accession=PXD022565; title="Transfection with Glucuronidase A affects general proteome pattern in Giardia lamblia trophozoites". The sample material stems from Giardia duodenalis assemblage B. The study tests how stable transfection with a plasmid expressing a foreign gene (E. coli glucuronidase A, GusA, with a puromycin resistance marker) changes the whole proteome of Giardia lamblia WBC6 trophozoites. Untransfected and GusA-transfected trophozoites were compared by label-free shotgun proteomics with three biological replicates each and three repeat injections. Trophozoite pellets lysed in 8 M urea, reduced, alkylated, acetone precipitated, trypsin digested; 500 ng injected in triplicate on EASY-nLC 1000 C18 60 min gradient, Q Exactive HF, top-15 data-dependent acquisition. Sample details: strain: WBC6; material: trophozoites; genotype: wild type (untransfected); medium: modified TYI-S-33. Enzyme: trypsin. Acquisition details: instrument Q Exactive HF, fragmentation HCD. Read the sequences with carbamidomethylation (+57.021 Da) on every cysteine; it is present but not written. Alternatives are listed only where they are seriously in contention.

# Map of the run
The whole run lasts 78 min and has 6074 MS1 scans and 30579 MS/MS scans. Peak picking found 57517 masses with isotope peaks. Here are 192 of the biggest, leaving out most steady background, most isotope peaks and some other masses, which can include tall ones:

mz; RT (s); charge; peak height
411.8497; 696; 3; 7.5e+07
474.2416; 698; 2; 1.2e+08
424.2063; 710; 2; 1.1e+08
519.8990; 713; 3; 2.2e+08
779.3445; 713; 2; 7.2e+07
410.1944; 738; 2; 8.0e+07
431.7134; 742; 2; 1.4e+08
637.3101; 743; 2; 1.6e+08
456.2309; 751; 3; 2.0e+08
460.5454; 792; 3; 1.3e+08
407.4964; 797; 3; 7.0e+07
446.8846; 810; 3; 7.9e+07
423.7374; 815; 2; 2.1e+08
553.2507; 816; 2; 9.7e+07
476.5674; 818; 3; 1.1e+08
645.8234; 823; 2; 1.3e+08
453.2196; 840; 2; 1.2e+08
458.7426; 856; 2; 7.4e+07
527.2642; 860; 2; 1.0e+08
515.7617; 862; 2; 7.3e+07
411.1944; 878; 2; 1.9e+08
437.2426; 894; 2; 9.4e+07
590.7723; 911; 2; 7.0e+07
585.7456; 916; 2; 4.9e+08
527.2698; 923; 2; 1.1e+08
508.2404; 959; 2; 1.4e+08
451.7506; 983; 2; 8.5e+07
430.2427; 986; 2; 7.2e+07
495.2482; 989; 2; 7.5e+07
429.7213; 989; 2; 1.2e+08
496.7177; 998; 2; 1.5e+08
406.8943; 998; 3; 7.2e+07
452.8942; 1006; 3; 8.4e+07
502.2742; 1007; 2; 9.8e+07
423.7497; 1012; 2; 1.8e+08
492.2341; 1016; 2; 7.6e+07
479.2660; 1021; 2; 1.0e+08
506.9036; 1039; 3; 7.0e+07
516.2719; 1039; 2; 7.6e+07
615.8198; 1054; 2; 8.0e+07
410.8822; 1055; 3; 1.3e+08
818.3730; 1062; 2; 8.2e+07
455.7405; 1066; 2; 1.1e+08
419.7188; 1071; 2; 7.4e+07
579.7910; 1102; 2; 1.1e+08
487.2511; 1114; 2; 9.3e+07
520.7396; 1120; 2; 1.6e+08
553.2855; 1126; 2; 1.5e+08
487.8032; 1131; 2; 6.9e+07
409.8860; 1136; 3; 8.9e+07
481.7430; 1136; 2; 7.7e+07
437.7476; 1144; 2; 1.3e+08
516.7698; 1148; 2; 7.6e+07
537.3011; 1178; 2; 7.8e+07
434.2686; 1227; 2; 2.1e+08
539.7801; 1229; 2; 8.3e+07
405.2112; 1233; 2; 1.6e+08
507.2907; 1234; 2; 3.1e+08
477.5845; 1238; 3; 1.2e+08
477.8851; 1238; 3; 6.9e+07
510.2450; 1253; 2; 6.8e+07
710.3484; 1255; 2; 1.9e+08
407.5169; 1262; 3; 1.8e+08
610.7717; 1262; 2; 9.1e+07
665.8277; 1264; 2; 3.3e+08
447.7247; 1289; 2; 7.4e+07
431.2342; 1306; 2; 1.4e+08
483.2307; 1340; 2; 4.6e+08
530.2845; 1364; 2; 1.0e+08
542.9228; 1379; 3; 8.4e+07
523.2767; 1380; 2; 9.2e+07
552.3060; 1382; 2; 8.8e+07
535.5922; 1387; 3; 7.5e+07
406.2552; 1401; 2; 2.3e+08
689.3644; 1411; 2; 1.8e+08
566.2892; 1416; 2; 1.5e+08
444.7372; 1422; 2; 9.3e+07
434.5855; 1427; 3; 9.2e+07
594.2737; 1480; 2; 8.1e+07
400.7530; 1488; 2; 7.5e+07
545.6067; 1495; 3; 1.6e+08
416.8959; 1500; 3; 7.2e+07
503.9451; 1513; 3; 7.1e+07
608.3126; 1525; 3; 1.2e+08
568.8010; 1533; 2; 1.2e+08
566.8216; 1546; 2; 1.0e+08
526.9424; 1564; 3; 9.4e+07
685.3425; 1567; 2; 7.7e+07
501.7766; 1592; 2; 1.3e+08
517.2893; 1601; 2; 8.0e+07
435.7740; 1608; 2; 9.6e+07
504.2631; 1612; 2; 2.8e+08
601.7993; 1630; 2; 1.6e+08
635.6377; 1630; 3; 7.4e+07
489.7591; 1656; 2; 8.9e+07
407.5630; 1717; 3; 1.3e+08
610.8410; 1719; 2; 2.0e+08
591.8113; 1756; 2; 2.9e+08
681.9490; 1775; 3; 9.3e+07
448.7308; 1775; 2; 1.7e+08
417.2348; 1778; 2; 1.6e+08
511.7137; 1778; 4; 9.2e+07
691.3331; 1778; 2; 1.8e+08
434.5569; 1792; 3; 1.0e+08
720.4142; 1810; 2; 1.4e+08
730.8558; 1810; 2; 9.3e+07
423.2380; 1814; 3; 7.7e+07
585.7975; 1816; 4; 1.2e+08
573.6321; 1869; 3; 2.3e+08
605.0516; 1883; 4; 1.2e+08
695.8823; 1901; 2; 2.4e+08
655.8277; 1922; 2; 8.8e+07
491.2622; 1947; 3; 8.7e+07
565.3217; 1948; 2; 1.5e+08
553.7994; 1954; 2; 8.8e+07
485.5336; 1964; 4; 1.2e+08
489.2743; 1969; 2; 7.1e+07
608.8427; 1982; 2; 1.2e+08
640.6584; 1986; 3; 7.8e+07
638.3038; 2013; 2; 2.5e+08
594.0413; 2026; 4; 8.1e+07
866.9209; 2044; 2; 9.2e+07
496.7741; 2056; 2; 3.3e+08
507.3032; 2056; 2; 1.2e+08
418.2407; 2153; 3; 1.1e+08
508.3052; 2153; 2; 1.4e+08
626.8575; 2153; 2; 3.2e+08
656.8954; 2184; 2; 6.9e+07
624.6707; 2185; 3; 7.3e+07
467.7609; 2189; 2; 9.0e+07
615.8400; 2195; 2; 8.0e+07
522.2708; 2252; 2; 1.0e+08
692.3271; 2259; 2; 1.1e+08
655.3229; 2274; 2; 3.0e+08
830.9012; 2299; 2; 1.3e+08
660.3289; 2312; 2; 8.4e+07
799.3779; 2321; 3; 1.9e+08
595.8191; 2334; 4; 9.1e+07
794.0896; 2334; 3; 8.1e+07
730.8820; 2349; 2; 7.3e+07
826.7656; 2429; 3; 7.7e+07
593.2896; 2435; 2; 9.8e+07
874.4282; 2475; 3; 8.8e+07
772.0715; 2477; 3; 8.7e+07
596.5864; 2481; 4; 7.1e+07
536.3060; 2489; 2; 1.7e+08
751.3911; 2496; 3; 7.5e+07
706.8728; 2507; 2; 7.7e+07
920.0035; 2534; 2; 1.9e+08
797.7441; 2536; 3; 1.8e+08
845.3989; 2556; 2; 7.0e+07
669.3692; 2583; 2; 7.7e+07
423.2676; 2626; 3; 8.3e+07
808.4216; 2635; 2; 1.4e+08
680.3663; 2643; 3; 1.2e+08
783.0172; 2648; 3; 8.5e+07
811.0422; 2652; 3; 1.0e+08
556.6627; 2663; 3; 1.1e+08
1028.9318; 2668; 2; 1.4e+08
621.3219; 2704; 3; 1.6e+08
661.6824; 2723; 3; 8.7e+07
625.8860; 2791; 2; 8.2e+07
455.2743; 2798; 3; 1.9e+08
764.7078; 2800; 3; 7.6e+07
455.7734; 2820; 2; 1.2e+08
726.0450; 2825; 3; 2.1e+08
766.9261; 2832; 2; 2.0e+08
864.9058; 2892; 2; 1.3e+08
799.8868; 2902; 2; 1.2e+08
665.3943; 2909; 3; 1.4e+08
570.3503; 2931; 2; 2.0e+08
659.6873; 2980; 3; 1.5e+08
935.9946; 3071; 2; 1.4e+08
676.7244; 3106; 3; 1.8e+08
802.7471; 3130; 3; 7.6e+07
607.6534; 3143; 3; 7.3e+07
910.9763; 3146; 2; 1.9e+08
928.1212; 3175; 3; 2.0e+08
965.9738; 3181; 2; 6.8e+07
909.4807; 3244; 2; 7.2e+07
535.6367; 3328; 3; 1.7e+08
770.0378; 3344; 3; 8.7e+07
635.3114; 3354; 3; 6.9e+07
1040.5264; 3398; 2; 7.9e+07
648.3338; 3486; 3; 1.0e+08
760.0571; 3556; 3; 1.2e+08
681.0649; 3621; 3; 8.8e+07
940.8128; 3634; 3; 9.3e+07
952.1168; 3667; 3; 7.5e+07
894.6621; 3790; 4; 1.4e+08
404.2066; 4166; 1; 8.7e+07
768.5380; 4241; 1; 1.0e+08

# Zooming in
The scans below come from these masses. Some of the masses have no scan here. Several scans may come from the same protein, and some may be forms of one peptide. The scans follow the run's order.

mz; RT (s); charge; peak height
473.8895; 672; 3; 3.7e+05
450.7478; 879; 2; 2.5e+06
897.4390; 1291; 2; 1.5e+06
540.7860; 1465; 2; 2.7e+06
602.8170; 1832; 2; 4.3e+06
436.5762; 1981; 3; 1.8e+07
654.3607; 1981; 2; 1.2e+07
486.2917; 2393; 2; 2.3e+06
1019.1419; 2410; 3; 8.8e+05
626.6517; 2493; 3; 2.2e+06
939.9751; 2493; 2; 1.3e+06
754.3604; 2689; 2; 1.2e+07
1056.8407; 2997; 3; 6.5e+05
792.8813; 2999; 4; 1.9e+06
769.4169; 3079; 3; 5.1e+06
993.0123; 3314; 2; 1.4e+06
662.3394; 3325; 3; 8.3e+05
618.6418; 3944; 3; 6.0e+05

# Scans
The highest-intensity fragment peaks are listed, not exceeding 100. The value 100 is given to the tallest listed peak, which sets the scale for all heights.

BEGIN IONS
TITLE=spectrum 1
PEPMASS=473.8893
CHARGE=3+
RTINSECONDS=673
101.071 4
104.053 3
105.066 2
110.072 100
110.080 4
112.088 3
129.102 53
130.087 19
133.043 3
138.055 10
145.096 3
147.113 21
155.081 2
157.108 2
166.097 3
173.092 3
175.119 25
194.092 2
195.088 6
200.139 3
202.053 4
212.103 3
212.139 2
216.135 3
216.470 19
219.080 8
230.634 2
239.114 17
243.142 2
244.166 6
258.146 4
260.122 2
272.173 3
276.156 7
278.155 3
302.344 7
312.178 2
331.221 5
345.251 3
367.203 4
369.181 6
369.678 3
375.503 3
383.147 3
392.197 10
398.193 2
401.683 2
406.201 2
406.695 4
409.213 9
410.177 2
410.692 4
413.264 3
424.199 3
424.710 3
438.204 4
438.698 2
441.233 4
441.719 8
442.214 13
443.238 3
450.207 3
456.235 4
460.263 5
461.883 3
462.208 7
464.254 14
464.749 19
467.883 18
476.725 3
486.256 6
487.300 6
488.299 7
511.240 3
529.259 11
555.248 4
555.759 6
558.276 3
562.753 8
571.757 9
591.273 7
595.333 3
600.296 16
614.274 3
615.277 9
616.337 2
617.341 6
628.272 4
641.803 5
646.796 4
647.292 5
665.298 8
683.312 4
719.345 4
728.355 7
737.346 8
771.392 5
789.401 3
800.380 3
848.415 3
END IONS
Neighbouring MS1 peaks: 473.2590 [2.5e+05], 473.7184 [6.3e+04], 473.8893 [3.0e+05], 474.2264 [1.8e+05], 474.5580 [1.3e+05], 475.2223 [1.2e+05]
Putative peptide: HTASASQHAHGGMK 99%
What each peak is: y1 147.113; y2 278.155; y4 392.197; y5 529.259; y6 600.296; y7 737.346; y7++ 369.181; y9++ 476.725; y11++ 555.759; y12++ 591.273; y13++ 641.803; b2 239.114; b6 555.248; b7 683.312; b8++ 410.692; b12++ 571.757; y1-H2O 129.102; y1-NH3 130.087; b5-H2O 450.207; b7-H2O 665.298; b8-H2O++ 401.683; b12-H2O++ 562.753; b13-H2O++ 628.272; precursor-H2O+++ 467.883; internal TA-CO 145.096; internal TA-H2O 155.081; internal TA 173.092; internal HG 195.088; internal HGGM 383.147; Q immonium 101.071; M immonium 104.053; H immonium 110.072

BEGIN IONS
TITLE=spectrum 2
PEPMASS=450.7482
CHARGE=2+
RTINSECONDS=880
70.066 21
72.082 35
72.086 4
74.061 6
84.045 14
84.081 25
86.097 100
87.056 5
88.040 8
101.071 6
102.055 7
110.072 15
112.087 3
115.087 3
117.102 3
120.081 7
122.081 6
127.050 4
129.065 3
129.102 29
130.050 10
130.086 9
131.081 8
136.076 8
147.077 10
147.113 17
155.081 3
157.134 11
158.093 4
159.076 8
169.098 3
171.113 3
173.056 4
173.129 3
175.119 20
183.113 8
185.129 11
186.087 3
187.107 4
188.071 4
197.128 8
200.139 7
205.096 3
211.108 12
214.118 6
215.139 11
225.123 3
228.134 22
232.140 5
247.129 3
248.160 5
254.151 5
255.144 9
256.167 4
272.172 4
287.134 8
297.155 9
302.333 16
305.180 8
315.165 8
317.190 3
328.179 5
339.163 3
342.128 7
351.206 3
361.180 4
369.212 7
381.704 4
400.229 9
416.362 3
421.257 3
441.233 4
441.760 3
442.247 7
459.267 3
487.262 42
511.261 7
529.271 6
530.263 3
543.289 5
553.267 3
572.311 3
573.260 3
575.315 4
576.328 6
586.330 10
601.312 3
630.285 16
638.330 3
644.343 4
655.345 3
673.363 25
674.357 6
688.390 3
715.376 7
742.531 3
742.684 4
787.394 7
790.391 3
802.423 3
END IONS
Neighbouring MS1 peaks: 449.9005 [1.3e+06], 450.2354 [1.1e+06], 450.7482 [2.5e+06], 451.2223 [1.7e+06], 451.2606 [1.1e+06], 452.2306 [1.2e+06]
Putative peptide: LNSVSGAPR 99%
What each peak is: y1 175.119; y2 272.172; y4 400.229; y5 487.262; y6 586.330; y7 673.363; b2 228.134; b3 315.165; y1-NH3 158.093; y2-NH3 255.144; y7-H2O 655.345; y7-H2O++ 328.179; b2-NH3 211.108; b3-H2O 297.155; a2 200.139; internal GA-CO 101.071; internal GA 129.065; internal AP 169.098; internal SV 187.107; P immonium 70.066; V immonium 72.082; L/I immonium 86.097; N immonium 87.056; R-NH3 immonium 112.087
Likely also present: LAAANAAAAR, 2+, precursor 450.26. Ions: b2 185.129; b3 256.167; y3 317.190; y5 459.267; y7 644.343

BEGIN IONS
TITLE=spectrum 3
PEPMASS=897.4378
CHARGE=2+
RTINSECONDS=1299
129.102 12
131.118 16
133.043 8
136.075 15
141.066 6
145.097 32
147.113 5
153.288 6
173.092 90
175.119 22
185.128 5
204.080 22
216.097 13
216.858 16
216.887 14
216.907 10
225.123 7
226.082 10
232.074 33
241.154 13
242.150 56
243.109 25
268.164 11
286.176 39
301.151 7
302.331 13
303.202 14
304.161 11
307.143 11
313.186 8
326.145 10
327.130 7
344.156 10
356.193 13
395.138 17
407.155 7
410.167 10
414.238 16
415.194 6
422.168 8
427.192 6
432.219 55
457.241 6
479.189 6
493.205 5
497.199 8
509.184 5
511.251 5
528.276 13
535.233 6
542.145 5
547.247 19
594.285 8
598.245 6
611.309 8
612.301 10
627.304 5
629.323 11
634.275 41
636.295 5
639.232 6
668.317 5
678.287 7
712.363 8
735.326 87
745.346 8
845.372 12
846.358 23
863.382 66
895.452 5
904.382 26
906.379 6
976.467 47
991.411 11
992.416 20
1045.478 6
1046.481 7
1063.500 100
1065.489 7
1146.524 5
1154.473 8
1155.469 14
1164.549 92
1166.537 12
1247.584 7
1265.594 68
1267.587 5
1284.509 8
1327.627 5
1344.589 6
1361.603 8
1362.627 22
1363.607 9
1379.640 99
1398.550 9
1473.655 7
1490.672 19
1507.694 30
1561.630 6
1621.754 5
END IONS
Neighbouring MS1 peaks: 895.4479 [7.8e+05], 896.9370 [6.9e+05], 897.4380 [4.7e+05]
Putative peptide: not identified
Several fragments fit a peptide of similar m/z: TAIQNTTSLQTSDQER, 2+, precursor 896.94. Ions: b2 173.092; y1 175.119; b3 286.176; y2 304.161; y3 432.219; b5 528.276; y4 547.247; b6 629.323; y5 634.275; y6 735.326; y7 863.382; y8 976.467; y9 1063.500; y10 1164.549; y11 1265.594; y12 1379.640; y13 1507.694

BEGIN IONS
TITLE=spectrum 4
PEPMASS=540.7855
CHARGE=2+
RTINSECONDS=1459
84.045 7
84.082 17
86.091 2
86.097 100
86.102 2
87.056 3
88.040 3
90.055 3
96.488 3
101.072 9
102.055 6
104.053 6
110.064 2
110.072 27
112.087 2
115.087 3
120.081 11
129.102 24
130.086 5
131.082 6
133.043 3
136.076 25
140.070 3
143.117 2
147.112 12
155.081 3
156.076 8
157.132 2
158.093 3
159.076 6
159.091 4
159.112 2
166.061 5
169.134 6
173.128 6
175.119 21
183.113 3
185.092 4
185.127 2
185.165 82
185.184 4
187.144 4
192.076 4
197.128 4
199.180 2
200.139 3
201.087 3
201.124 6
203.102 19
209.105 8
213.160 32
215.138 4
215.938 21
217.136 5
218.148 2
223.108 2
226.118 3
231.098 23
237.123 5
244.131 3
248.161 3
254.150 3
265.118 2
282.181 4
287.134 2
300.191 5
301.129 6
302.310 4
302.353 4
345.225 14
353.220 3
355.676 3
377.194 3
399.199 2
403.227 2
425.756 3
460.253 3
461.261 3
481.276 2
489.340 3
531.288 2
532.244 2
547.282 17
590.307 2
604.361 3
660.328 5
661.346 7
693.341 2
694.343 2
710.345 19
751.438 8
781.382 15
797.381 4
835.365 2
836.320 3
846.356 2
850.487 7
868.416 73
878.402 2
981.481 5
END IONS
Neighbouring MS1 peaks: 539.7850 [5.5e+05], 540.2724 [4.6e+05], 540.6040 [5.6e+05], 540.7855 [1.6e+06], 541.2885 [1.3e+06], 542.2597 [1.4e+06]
Putative peptide: VLSAYSDAVR 99%
What each peak is: y1 175.119; y3 345.225; y4 460.253; y5 547.282; y6 710.345; y6++ 355.676; y7 781.382; y8 868.416; b2 213.160; b3 300.191; y1-NH3 158.093; b3-H2O 282.181; b4-H2O 353.220; a2 185.165; internal SA-CO 131.082; internal SA 159.076; internal LS-CO 173.128; internal LS-H2O 183.113; internal LS 201.124; L/I immonium 86.097; D immonium 88.040; R-NH3 immonium 112.087; Y immonium 136.076

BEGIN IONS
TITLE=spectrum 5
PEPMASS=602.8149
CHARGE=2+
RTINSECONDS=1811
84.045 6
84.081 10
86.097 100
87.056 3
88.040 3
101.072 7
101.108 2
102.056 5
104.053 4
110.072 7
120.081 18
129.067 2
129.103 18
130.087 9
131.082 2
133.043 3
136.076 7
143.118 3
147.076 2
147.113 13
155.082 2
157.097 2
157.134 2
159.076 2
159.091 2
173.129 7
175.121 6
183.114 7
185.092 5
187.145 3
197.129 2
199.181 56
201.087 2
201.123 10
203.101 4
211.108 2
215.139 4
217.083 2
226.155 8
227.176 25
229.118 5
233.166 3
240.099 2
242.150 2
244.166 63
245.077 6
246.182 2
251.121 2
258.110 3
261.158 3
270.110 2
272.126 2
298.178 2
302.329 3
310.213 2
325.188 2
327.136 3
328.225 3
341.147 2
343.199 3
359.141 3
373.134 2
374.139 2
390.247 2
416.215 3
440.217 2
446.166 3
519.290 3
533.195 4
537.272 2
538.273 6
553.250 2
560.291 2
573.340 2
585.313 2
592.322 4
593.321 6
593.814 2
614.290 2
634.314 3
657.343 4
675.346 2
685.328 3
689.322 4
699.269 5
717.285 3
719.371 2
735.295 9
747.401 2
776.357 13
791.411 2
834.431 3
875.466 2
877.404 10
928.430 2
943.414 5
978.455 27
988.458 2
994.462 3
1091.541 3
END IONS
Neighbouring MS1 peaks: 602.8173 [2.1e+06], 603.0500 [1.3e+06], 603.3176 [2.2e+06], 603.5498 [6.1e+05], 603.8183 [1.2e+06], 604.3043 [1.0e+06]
Putative peptide: LLTTSSWGDPK 99%
What each peak is: y1 147.113; y2 244.166; y4 416.215; y6 689.322; y7 776.357; y8 877.404; y9 978.455; y10 1091.541; b2 227.176; b3 328.225; y1-H2O 129.103; y1-NH3 130.087; y2-H2O 226.155; y10-H2O++ 537.272; b3-H2O 310.213; a2 199.181; precursor-H2O++ 593.814; internal TT-H2O 185.092; internal LT-CO 187.145; internal LT-H2O 197.129; internal TT 203.101; internal LT 215.139; internal GDP 270.110; internal SWGD 446.166; K-NH3 immonium 84.081; L/I immonium 86.097; D immonium 88.040; K immonium 101.108; W immonium 159.091

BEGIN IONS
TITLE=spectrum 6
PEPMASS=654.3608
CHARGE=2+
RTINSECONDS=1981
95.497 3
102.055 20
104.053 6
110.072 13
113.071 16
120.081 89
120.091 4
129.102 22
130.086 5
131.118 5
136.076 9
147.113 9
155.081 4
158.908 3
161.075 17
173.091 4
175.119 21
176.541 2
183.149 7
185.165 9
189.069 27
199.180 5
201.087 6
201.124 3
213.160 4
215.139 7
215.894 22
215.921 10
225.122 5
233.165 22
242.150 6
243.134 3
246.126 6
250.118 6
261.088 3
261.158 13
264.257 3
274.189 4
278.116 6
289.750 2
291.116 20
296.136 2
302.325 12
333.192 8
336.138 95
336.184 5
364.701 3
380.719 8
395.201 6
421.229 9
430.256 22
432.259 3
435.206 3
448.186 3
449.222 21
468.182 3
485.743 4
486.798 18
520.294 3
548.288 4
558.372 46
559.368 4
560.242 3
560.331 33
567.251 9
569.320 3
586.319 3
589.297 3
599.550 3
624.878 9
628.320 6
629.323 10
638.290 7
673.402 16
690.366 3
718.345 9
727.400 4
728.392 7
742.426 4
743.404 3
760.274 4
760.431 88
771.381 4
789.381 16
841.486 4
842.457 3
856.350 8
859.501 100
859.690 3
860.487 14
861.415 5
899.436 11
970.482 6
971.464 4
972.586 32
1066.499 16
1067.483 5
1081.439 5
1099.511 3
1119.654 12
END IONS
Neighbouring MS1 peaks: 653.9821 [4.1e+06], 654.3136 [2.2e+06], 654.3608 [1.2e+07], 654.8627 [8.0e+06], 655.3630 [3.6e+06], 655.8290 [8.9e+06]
Putative peptide: GMFIVSDKGVVR 99%
What each peak is: y1 175.119; y2 274.189; y5 558.372; y6 673.402; y7 760.431; y7++ 380.719; y8 859.501; y8++ 430.256; y9 972.586; y9++ 486.798; y10 1119.654; y10++ 560.331; b2 189.069; b3 336.138; b4 449.222; b5 548.288; y7-H2O 742.426; y7-NH3 743.404; y8-H2O 841.486; b8-NH3 861.415; a2 161.075; a4 421.229; a5 520.294; internal IV-CO 185.165; internal IV 213.160; internal FI-CO 233.165; internal FI 261.158; M immonium 104.053; F immonium 120.081

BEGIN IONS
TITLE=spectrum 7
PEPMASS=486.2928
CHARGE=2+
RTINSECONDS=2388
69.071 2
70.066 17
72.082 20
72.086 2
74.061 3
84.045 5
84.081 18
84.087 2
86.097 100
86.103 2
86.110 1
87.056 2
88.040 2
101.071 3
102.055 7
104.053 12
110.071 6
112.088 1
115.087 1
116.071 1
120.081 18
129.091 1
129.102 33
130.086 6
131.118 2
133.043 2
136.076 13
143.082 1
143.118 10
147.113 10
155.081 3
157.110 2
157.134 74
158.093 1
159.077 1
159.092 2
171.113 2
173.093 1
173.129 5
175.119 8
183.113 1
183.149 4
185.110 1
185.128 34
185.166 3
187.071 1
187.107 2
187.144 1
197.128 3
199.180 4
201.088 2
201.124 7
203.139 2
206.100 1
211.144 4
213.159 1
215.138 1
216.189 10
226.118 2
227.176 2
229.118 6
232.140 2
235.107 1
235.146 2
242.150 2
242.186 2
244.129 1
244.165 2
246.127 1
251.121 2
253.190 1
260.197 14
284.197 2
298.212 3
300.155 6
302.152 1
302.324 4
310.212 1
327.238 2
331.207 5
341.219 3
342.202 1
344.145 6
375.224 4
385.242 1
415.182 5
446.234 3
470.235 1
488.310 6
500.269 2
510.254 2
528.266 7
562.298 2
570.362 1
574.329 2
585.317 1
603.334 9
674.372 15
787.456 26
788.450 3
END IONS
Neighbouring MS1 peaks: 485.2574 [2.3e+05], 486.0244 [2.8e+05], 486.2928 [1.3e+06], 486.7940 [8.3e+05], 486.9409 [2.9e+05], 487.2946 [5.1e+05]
Putative peptide: AILADLDLK 99%
Source protein: Putative Elongation factor 1-alpha family protein/ G1 to S phase transition protein 1 (QR46_1591, A0A132NXH4)
What each peak is: y1 147.113; y2 260.197; y3 375.224; y4 488.310; y5 603.334; y6 674.372; y7 787.456; b2 185.128; b3 298.212; y1-H2O 129.102; y1-NH3 130.086; y2-H2O 242.186; a2 157.134; internal AD-CO 159.077; internal AD 187.071; internal IL-CO 199.180; internal DL-CO 201.124; internal IL 227.176; internal DL 229.118; internal LAD 300.155; internal LDL 342.202; internal DLD 344.145; internal ADLD 415.182; K-NH3 immonium 84.081; L/I immonium 86.097; D immonium 88.040

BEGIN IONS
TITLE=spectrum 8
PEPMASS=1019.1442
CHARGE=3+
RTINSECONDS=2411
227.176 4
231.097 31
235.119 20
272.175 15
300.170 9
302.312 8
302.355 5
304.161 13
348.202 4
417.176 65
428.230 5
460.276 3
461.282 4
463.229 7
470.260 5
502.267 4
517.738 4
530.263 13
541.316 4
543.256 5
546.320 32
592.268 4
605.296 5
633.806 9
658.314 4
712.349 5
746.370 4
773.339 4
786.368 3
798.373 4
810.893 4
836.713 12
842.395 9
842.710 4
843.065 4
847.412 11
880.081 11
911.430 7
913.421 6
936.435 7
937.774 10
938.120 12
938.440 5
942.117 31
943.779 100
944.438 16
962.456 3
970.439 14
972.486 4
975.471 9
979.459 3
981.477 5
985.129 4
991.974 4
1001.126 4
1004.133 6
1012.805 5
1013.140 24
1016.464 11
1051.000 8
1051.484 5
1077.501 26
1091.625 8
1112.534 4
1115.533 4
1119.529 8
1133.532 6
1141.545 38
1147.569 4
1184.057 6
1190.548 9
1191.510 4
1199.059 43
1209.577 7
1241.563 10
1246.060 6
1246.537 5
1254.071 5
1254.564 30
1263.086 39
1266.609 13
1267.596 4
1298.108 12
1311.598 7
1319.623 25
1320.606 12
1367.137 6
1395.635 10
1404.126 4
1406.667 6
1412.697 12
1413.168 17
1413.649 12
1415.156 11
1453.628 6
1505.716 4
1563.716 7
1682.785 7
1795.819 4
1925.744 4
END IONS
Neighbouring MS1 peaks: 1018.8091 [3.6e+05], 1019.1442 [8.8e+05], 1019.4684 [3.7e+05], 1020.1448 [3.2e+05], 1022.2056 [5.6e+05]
Putative peptide: TEWIQDKDVNNCQGCDTAFTLLNRR picked at isotope +1 99%
What each peak is: y7++ 460.276; y9 1091.625; y9++ 546.320; y12++ 712.349; y15++ 913.421; y16++ 970.439; y18++ 1077.501; y19++ 1141.545; y20++ 1199.059; y21++ 1263.086; y22++ 1319.623; y22+++ 880.081; y23+++ 942.117; y24+++ 985.129; b2 231.097; b3 417.176; b4 530.263; b5 658.314; b6 773.339; b8 1016.464; b9 1115.533; y3-NH3 428.230; y4-NH3 541.316; y12-NH3 1406.667; y14-H2O++ 847.412; y20-NH3++ 1190.548; y21-H2O++ 1254.071; y21-NH3++ 1254.564; y23-NH3++ 1404.126; a4 502.267; precursor-H2O+++ 1012.805; precursor-NH3+++ 1013.140; internal LL 227.176; internal WI-CO 272.175; internal WI 300.170; internal WIQD 543.256

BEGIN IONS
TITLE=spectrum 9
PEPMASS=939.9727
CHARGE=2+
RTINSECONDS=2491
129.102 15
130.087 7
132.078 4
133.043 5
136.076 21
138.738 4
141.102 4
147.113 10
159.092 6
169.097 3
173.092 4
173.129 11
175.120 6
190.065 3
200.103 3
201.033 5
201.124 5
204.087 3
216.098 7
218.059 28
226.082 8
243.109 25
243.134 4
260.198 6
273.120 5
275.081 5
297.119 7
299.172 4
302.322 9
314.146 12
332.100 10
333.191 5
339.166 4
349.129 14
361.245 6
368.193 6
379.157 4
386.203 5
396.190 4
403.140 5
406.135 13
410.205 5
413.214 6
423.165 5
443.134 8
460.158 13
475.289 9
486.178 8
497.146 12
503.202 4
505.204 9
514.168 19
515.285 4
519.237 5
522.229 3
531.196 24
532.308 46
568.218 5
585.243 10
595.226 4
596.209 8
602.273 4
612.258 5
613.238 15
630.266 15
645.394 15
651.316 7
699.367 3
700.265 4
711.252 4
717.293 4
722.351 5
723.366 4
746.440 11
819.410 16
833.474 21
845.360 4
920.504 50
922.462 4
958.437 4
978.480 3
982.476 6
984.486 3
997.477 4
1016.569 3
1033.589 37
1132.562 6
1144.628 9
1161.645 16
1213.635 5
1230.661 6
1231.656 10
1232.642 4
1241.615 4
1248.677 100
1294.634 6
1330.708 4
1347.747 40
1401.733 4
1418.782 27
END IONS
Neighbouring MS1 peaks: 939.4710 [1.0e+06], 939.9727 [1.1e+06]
Putative peptide: GCNQAVSQLSSTIGNTLK picked at isotope +1 99%
What each peak is: y1 147.113; y2 260.198; y3 361.245; y4 475.289; y5 532.308; y6 645.394; y7 746.440; y8 833.474; y9 920.504; y10 1033.589; y11 1161.645; y12 1248.677; y13 1347.747; y14 1418.782; b2 218.059; b3 332.100; b4 460.158; b5 531.196; b6 630.266; b7 717.293; b8 845.360; b9 958.437; y1-H2O 129.102; y1-NH3 130.087; y5-NH3 515.285; y10-NH3 1016.569; y11-NH3 1144.628; y12-H2O 1230.661; y12-NH3 1231.656; y13-NH3 1330.708; b4-NH3 443.134; b5-NH3 514.168; b6-H2O 612.258; b6-NH3 613.238; b7-NH3 700.265; a2 190.065; a5 503.202; a6 602.273; internal LS-CO 173.129; internal QA 200.103; internal LS 201.124; internal SQ 216.098; internal NQ 243.109; internal GNT 273.120; internal CN 275.081; internal QAV 299.172; internal NQA 314.146; internal QAVS 386.203; internal CNQ 403.140; internal NQAV 413.214; C(cam) immonium 133.043

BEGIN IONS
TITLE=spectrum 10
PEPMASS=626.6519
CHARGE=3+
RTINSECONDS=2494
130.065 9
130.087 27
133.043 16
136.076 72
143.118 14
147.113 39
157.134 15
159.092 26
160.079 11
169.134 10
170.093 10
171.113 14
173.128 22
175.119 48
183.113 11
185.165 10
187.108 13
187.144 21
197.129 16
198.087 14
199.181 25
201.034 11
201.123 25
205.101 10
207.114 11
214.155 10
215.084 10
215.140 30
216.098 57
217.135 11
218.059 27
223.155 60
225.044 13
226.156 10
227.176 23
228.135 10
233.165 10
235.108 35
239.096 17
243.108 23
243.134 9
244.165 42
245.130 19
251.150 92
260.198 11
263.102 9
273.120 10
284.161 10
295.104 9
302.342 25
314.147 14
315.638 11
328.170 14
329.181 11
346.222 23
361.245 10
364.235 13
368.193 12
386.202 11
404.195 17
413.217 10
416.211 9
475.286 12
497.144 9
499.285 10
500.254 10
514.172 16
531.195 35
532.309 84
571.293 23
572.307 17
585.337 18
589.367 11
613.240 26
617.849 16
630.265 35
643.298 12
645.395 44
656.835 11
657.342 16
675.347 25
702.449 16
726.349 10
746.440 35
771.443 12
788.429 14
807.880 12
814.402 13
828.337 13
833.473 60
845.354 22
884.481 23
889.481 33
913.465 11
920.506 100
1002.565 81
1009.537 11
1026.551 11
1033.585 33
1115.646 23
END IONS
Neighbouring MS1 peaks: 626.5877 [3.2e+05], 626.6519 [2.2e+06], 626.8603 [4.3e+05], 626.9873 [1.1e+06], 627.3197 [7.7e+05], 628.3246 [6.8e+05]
Putative peptide: GCNQAVSQLSSTIGNTLK 99%
What each peak is: y1 147.113; y2 260.198; y3 361.245; y4 475.286; y5 532.309; y6 645.395; y7 746.440; y8 833.473; y9 920.506; y10 1033.585; b2 218.059; b5 531.195; b6 630.265; b8 845.354; y1-NH3 130.087; b5-NH3 514.172; b6-NH3 613.240; b8-NH3 828.337; internal GNT 273.120; internal NQA 314.147; internal SQL 329.181; internal QAVS 386.202; internal NQAV 413.217; internal SQLS 416.211; C(cam) immonium 133.043
Likely also present: HLLTISALCPK, 2+, precursor 626.86. Ions: y2 244.165; b2 251.150; b3 364.235; y3 404.195; y6 675.347; y7 788.429; y8 889.481; y9 1002.565; y10 1115.646

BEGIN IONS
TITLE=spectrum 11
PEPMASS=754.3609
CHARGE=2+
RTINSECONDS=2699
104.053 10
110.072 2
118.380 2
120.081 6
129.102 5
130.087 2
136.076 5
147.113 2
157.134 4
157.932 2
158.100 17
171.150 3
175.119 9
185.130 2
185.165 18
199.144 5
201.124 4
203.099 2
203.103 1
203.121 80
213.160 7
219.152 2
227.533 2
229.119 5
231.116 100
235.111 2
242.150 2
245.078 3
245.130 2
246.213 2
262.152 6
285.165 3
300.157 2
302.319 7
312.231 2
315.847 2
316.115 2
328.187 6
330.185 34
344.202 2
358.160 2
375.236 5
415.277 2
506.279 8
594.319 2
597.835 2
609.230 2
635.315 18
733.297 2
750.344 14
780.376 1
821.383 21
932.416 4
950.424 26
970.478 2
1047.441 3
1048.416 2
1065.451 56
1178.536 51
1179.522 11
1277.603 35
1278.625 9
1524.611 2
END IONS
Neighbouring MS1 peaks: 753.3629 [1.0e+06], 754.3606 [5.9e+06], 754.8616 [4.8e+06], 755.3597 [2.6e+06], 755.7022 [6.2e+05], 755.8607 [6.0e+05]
Putative peptide: MVVLDEADEMLSR 99%
What each peak is: y1 175.119; y2 262.152; y3 375.236; y4 506.279; y5 635.315; y6 750.344; y7 821.383; y8 950.424; y9 1065.451; y10 1178.536; y11 1277.603; b2 231.116; b3 330.185; y8-H2O 932.416; y9-H2O 1047.441; y9-NH3 1048.416; a2 203.121; internal VV-CO 171.150; internal VL-CO 185.165; internal VV 199.144; internal LS 201.124; internal VL 213.160; internal LD 229.119; internal DE 245.078; internal ML 245.130; internal DEA 316.115; internal VLD 328.187; internal LDE 358.160; M immonium 104.053

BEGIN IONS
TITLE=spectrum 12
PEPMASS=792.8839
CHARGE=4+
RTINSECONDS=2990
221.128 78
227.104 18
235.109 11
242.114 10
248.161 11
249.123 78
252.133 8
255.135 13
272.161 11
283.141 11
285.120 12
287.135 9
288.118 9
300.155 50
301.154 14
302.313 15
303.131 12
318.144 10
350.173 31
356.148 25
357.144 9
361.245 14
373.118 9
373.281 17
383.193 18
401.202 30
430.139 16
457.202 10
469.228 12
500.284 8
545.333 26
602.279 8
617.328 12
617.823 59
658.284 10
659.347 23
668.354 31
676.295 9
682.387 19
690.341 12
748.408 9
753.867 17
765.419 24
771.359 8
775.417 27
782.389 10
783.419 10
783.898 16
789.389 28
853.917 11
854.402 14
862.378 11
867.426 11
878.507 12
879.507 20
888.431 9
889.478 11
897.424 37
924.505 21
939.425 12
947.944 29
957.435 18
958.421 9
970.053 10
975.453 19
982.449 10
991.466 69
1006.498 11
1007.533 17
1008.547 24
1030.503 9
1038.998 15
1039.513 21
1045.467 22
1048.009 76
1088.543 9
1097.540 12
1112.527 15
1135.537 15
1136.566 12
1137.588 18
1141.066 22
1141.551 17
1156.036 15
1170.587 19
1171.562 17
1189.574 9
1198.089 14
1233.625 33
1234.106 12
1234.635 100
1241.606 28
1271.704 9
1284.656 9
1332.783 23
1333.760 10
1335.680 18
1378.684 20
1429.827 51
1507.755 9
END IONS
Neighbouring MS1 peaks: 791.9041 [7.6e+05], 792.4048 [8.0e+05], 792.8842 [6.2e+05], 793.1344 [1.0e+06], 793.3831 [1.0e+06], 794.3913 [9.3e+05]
Putative peptide: DALTNSTANSVLSTSEAGAHAMDELHGDLLK 99%
What each peak is: y3 373.281; y5 545.333; y6 682.387; y8 924.505; y10 1170.587; y11 1241.606; y12 1378.684; y14++ 753.867; y15++ 789.389; y16++ 853.917; y17++ 897.424; y18++ 947.944; y19++ 991.466; y20++ 1048.009; y21++ 1097.540; y22++ 1141.066; y23++ 1198.089; y24++ 1233.625; b3 300.155; b4 401.202; b6 602.279; b10 975.453; y17-H2O++ 888.431; y18-NH3++ 939.425; y19-H2O++ 982.449; y20-H2O++ 1038.998; y20-NH3++ 1039.513; y21-H2O++ 1088.543; y23-NH3++ 1189.574; b4-H2O 383.193; b10-H2O 957.435; b10-NH3 958.421; a3 272.161; internal TNS-H2O 285.120; internal TAN 287.135; internal SEA 288.118; internal TNS 303.131

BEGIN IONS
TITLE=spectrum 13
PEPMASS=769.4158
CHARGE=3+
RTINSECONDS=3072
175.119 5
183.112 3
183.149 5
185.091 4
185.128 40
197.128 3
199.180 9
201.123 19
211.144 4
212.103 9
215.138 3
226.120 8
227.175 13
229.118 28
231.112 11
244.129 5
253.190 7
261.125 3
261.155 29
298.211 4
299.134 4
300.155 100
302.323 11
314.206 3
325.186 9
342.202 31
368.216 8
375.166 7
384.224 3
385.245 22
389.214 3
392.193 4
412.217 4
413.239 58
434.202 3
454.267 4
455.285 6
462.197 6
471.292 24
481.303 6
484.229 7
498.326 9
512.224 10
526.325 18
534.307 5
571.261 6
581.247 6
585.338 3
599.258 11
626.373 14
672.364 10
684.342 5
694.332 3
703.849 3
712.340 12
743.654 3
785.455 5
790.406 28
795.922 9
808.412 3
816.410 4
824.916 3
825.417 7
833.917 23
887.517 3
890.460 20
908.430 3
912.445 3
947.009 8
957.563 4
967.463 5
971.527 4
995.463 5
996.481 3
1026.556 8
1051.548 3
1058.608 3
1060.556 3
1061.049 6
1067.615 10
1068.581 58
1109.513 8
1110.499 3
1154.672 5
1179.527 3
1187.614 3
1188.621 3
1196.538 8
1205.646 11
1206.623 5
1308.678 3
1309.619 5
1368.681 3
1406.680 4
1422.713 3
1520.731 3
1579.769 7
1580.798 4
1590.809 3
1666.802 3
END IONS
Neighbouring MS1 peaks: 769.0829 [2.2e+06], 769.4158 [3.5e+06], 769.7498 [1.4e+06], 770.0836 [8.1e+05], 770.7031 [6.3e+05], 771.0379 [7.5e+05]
Putative peptide: AIDLLISPNYHPWISNPINK picked at isotope +1 99%
What each peak is: y2 261.155; y4 471.292; y5 585.338; y6 672.364; y7 785.455; y8 971.527; y9 1068.581; y10 1205.646; y11 1368.681; y13++ 790.406; y14 1666.802; y14++ 833.917; y15++ 890.460; y16++ 947.009; y18++ 1061.049; b2 185.128; b3 300.155; b4 413.239; b5 526.325; y2-NH3 244.129; y4-NH3 454.267; y7-H2O++ 384.224; y9-NH3 1051.548; y10-H2O 1187.614; y10-NH3 1188.621; y14-H2O++ 824.916; y14-NH3++ 825.417; a4 385.245; a5 498.326; internal IS-H2O 183.112; internal PI-CO 183.149; internal SP 185.091; internal LL-CO 199.180; internal IS 201.123; internal PI 211.144; internal PN 212.103; internal LL 227.175; internal ID 229.118; internal SPN 299.134; internal LIS 314.206; internal NPI 325.186; internal IDL 342.202; internal PNY 375.166; internal ISPN 412.217; internal IDLL 455.285; internal SPNY 462.197; internal PNYH 512.224

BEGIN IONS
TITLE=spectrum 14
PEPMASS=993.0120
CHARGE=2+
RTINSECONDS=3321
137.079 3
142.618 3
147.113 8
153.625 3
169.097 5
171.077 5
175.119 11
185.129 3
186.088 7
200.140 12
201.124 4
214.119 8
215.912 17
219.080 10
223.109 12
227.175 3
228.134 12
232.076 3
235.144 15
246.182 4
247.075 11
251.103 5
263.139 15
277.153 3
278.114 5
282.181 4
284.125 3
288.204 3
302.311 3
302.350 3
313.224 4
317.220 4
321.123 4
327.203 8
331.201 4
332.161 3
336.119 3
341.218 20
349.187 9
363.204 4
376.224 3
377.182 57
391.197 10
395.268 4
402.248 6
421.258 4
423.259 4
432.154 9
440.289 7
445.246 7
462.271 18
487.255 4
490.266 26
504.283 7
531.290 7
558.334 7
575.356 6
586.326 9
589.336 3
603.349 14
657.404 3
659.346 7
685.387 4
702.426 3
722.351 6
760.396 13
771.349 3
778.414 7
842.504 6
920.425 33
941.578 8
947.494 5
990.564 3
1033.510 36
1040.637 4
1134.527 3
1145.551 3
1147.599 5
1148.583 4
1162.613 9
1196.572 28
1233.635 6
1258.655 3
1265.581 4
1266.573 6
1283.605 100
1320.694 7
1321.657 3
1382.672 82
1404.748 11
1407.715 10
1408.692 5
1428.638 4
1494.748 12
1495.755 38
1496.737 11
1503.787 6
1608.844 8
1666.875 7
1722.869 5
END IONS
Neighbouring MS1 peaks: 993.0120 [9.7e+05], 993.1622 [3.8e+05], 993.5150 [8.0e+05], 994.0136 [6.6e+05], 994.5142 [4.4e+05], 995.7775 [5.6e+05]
Putative peptide: YVNLLVSYLCTQENLR 99%
What each peak is: y1 175.119; y2 288.204; y3 402.248; y4 531.290; y5 659.346; y6 760.396; y7 920.425; y8 1033.510; y9 1196.572; y10 1283.605; y11 1382.672; y12 1495.755; y13 1608.844; y14 1722.869; b2 263.139; b3 377.182; b4 490.266; b5 603.349; y10-NH3 1266.573; b5-NH3 586.326; b6-NH3 685.387; a2 235.144; a3 349.187; a4 462.271; a5 575.356; internal NL-CO 200.140; internal VN 214.119; internal SY-CO 223.109; internal LL 227.175; internal NL 228.134; internal SY 251.103; internal YL 277.153; internal VNL 327.203; internal NLL 341.218; internal VNLL 440.289

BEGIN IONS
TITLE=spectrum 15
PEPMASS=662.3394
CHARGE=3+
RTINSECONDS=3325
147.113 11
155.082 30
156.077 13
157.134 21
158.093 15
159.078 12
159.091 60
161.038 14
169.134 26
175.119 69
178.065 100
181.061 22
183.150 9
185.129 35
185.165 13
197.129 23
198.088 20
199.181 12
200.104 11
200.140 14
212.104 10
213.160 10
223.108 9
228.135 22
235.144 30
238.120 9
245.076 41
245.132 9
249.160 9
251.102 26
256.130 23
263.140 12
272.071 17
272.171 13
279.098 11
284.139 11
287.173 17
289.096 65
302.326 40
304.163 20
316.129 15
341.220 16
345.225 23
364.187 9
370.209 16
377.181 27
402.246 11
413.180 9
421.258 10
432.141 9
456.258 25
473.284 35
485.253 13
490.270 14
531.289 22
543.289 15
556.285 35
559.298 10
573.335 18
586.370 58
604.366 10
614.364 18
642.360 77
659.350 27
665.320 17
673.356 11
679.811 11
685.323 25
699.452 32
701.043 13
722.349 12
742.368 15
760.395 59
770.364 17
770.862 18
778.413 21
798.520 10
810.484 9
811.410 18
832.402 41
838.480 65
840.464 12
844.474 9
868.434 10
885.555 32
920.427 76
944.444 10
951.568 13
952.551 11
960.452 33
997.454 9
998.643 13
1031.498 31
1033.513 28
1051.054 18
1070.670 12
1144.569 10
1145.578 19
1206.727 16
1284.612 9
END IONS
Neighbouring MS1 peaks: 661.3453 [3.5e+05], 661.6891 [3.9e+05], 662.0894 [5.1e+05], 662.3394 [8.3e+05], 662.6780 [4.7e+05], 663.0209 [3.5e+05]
The same neutral mass as scan 14, at another charge and at about the same time. Recurring here: scan 14's b4, y1, y3, y4, y5, y6, y7 and y8.
Putative peptide: YVNLLVSYLCTQENLR 90%
What each peak is: y1 175.119; y3 402.246; y4 531.289; y5 659.350; y6 760.395; y7 920.427; y8 1033.513; b2 263.140; b3 377.181; b4 490.270; y1-NH3 158.093; b2-H2O 245.132; a2 235.144

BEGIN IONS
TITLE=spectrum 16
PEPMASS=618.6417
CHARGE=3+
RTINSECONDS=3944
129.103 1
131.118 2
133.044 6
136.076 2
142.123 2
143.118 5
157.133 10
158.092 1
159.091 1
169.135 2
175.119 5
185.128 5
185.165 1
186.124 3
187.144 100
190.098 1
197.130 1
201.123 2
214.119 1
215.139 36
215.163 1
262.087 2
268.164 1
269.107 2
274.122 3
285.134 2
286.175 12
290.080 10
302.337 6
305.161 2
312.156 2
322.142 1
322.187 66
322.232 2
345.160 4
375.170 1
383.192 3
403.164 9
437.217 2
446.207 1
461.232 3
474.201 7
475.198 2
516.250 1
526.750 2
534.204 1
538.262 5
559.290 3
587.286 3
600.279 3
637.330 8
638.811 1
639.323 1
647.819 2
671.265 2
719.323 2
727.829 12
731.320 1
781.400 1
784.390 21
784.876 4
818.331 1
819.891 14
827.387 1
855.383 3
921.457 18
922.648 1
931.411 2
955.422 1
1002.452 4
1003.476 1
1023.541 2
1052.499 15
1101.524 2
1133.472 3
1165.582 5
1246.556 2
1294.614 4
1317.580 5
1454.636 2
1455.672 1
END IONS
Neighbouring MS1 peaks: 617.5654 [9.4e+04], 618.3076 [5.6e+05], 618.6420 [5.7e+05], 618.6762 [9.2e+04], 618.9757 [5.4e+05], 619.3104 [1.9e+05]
Putative peptide: TLALCEIMHFVTDFR picked at isotope +1 99%
What each peak is: y1 175.119; y2 322.187; y3 437.217; y4 538.262; y5 637.330; y6 784.390; y7 921.457; y7++ 461.232; y8 1052.499; y8++ 526.750; y9 1165.582; y10 1294.614; y10++ 647.819; y11++ 727.829; y13++ 819.891; b2 215.139; b3 286.175; b5 559.290; y1-NH3 158.092; y2-NH3 305.161; y10-H2O++ 638.811; y11-NH3++ 719.323; b2-H2O 197.130; b3-H2O 268.164; a2 187.144; internal LA-CO 157.133; internal LA 185.128; internal VT 201.123; internal CE-CO 262.087; internal MH 269.107; internal LC 274.122; internal HF 285.134; internal CE 290.080; internal ALC 345.160; internal LCE 403.164; internal ALCE 474.201; internal LCEI 516.250; internal CEIM 534.204; C(cam) immonium 133.044

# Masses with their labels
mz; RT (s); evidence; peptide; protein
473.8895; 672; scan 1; HTASASQHAHGGMK; -
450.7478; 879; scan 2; LNSVSGAPR; -
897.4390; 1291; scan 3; unassigned; -
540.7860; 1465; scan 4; VLSAYSDAVR; -
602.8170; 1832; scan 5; LLTTSSWGDPK; -
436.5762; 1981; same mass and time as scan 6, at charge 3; GMFIVSDKGVVR; -
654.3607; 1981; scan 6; GMFIVSDKGVVR; -
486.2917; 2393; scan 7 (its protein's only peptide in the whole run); AILADLDLK; Putative Elongation factor 1-alpha family protein/ G1 to S phase transition protein 1 (A0A132NXH4) (rests on one peptide)
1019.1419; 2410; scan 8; TEWIQDKDVNNCQGCDTAFTLLNRR picked at isotope +1; -
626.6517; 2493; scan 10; GCNQAVSQLSSTIGNTLK; -
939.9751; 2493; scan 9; GCNQAVSQLSSTIGNTLK picked at isotope +1; -
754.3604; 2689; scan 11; MVVLDEADEMLSR; -
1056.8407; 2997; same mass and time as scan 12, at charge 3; DALTNSTANSVLSTSEAGAHAMDELHGDLLK; -
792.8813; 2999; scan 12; DALTNSTANSVLSTSEAGAHAMDELHGDLLK; -
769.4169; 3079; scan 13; AIDLLISPNYHPWISNPINK picked at isotope +1; -
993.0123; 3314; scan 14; YVNLLVSYLCTQENLR; -
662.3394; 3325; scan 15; YVNLLVSYLCTQENLR; -
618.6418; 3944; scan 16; TLALCEIMHFVTDFR picked at isotope +1; -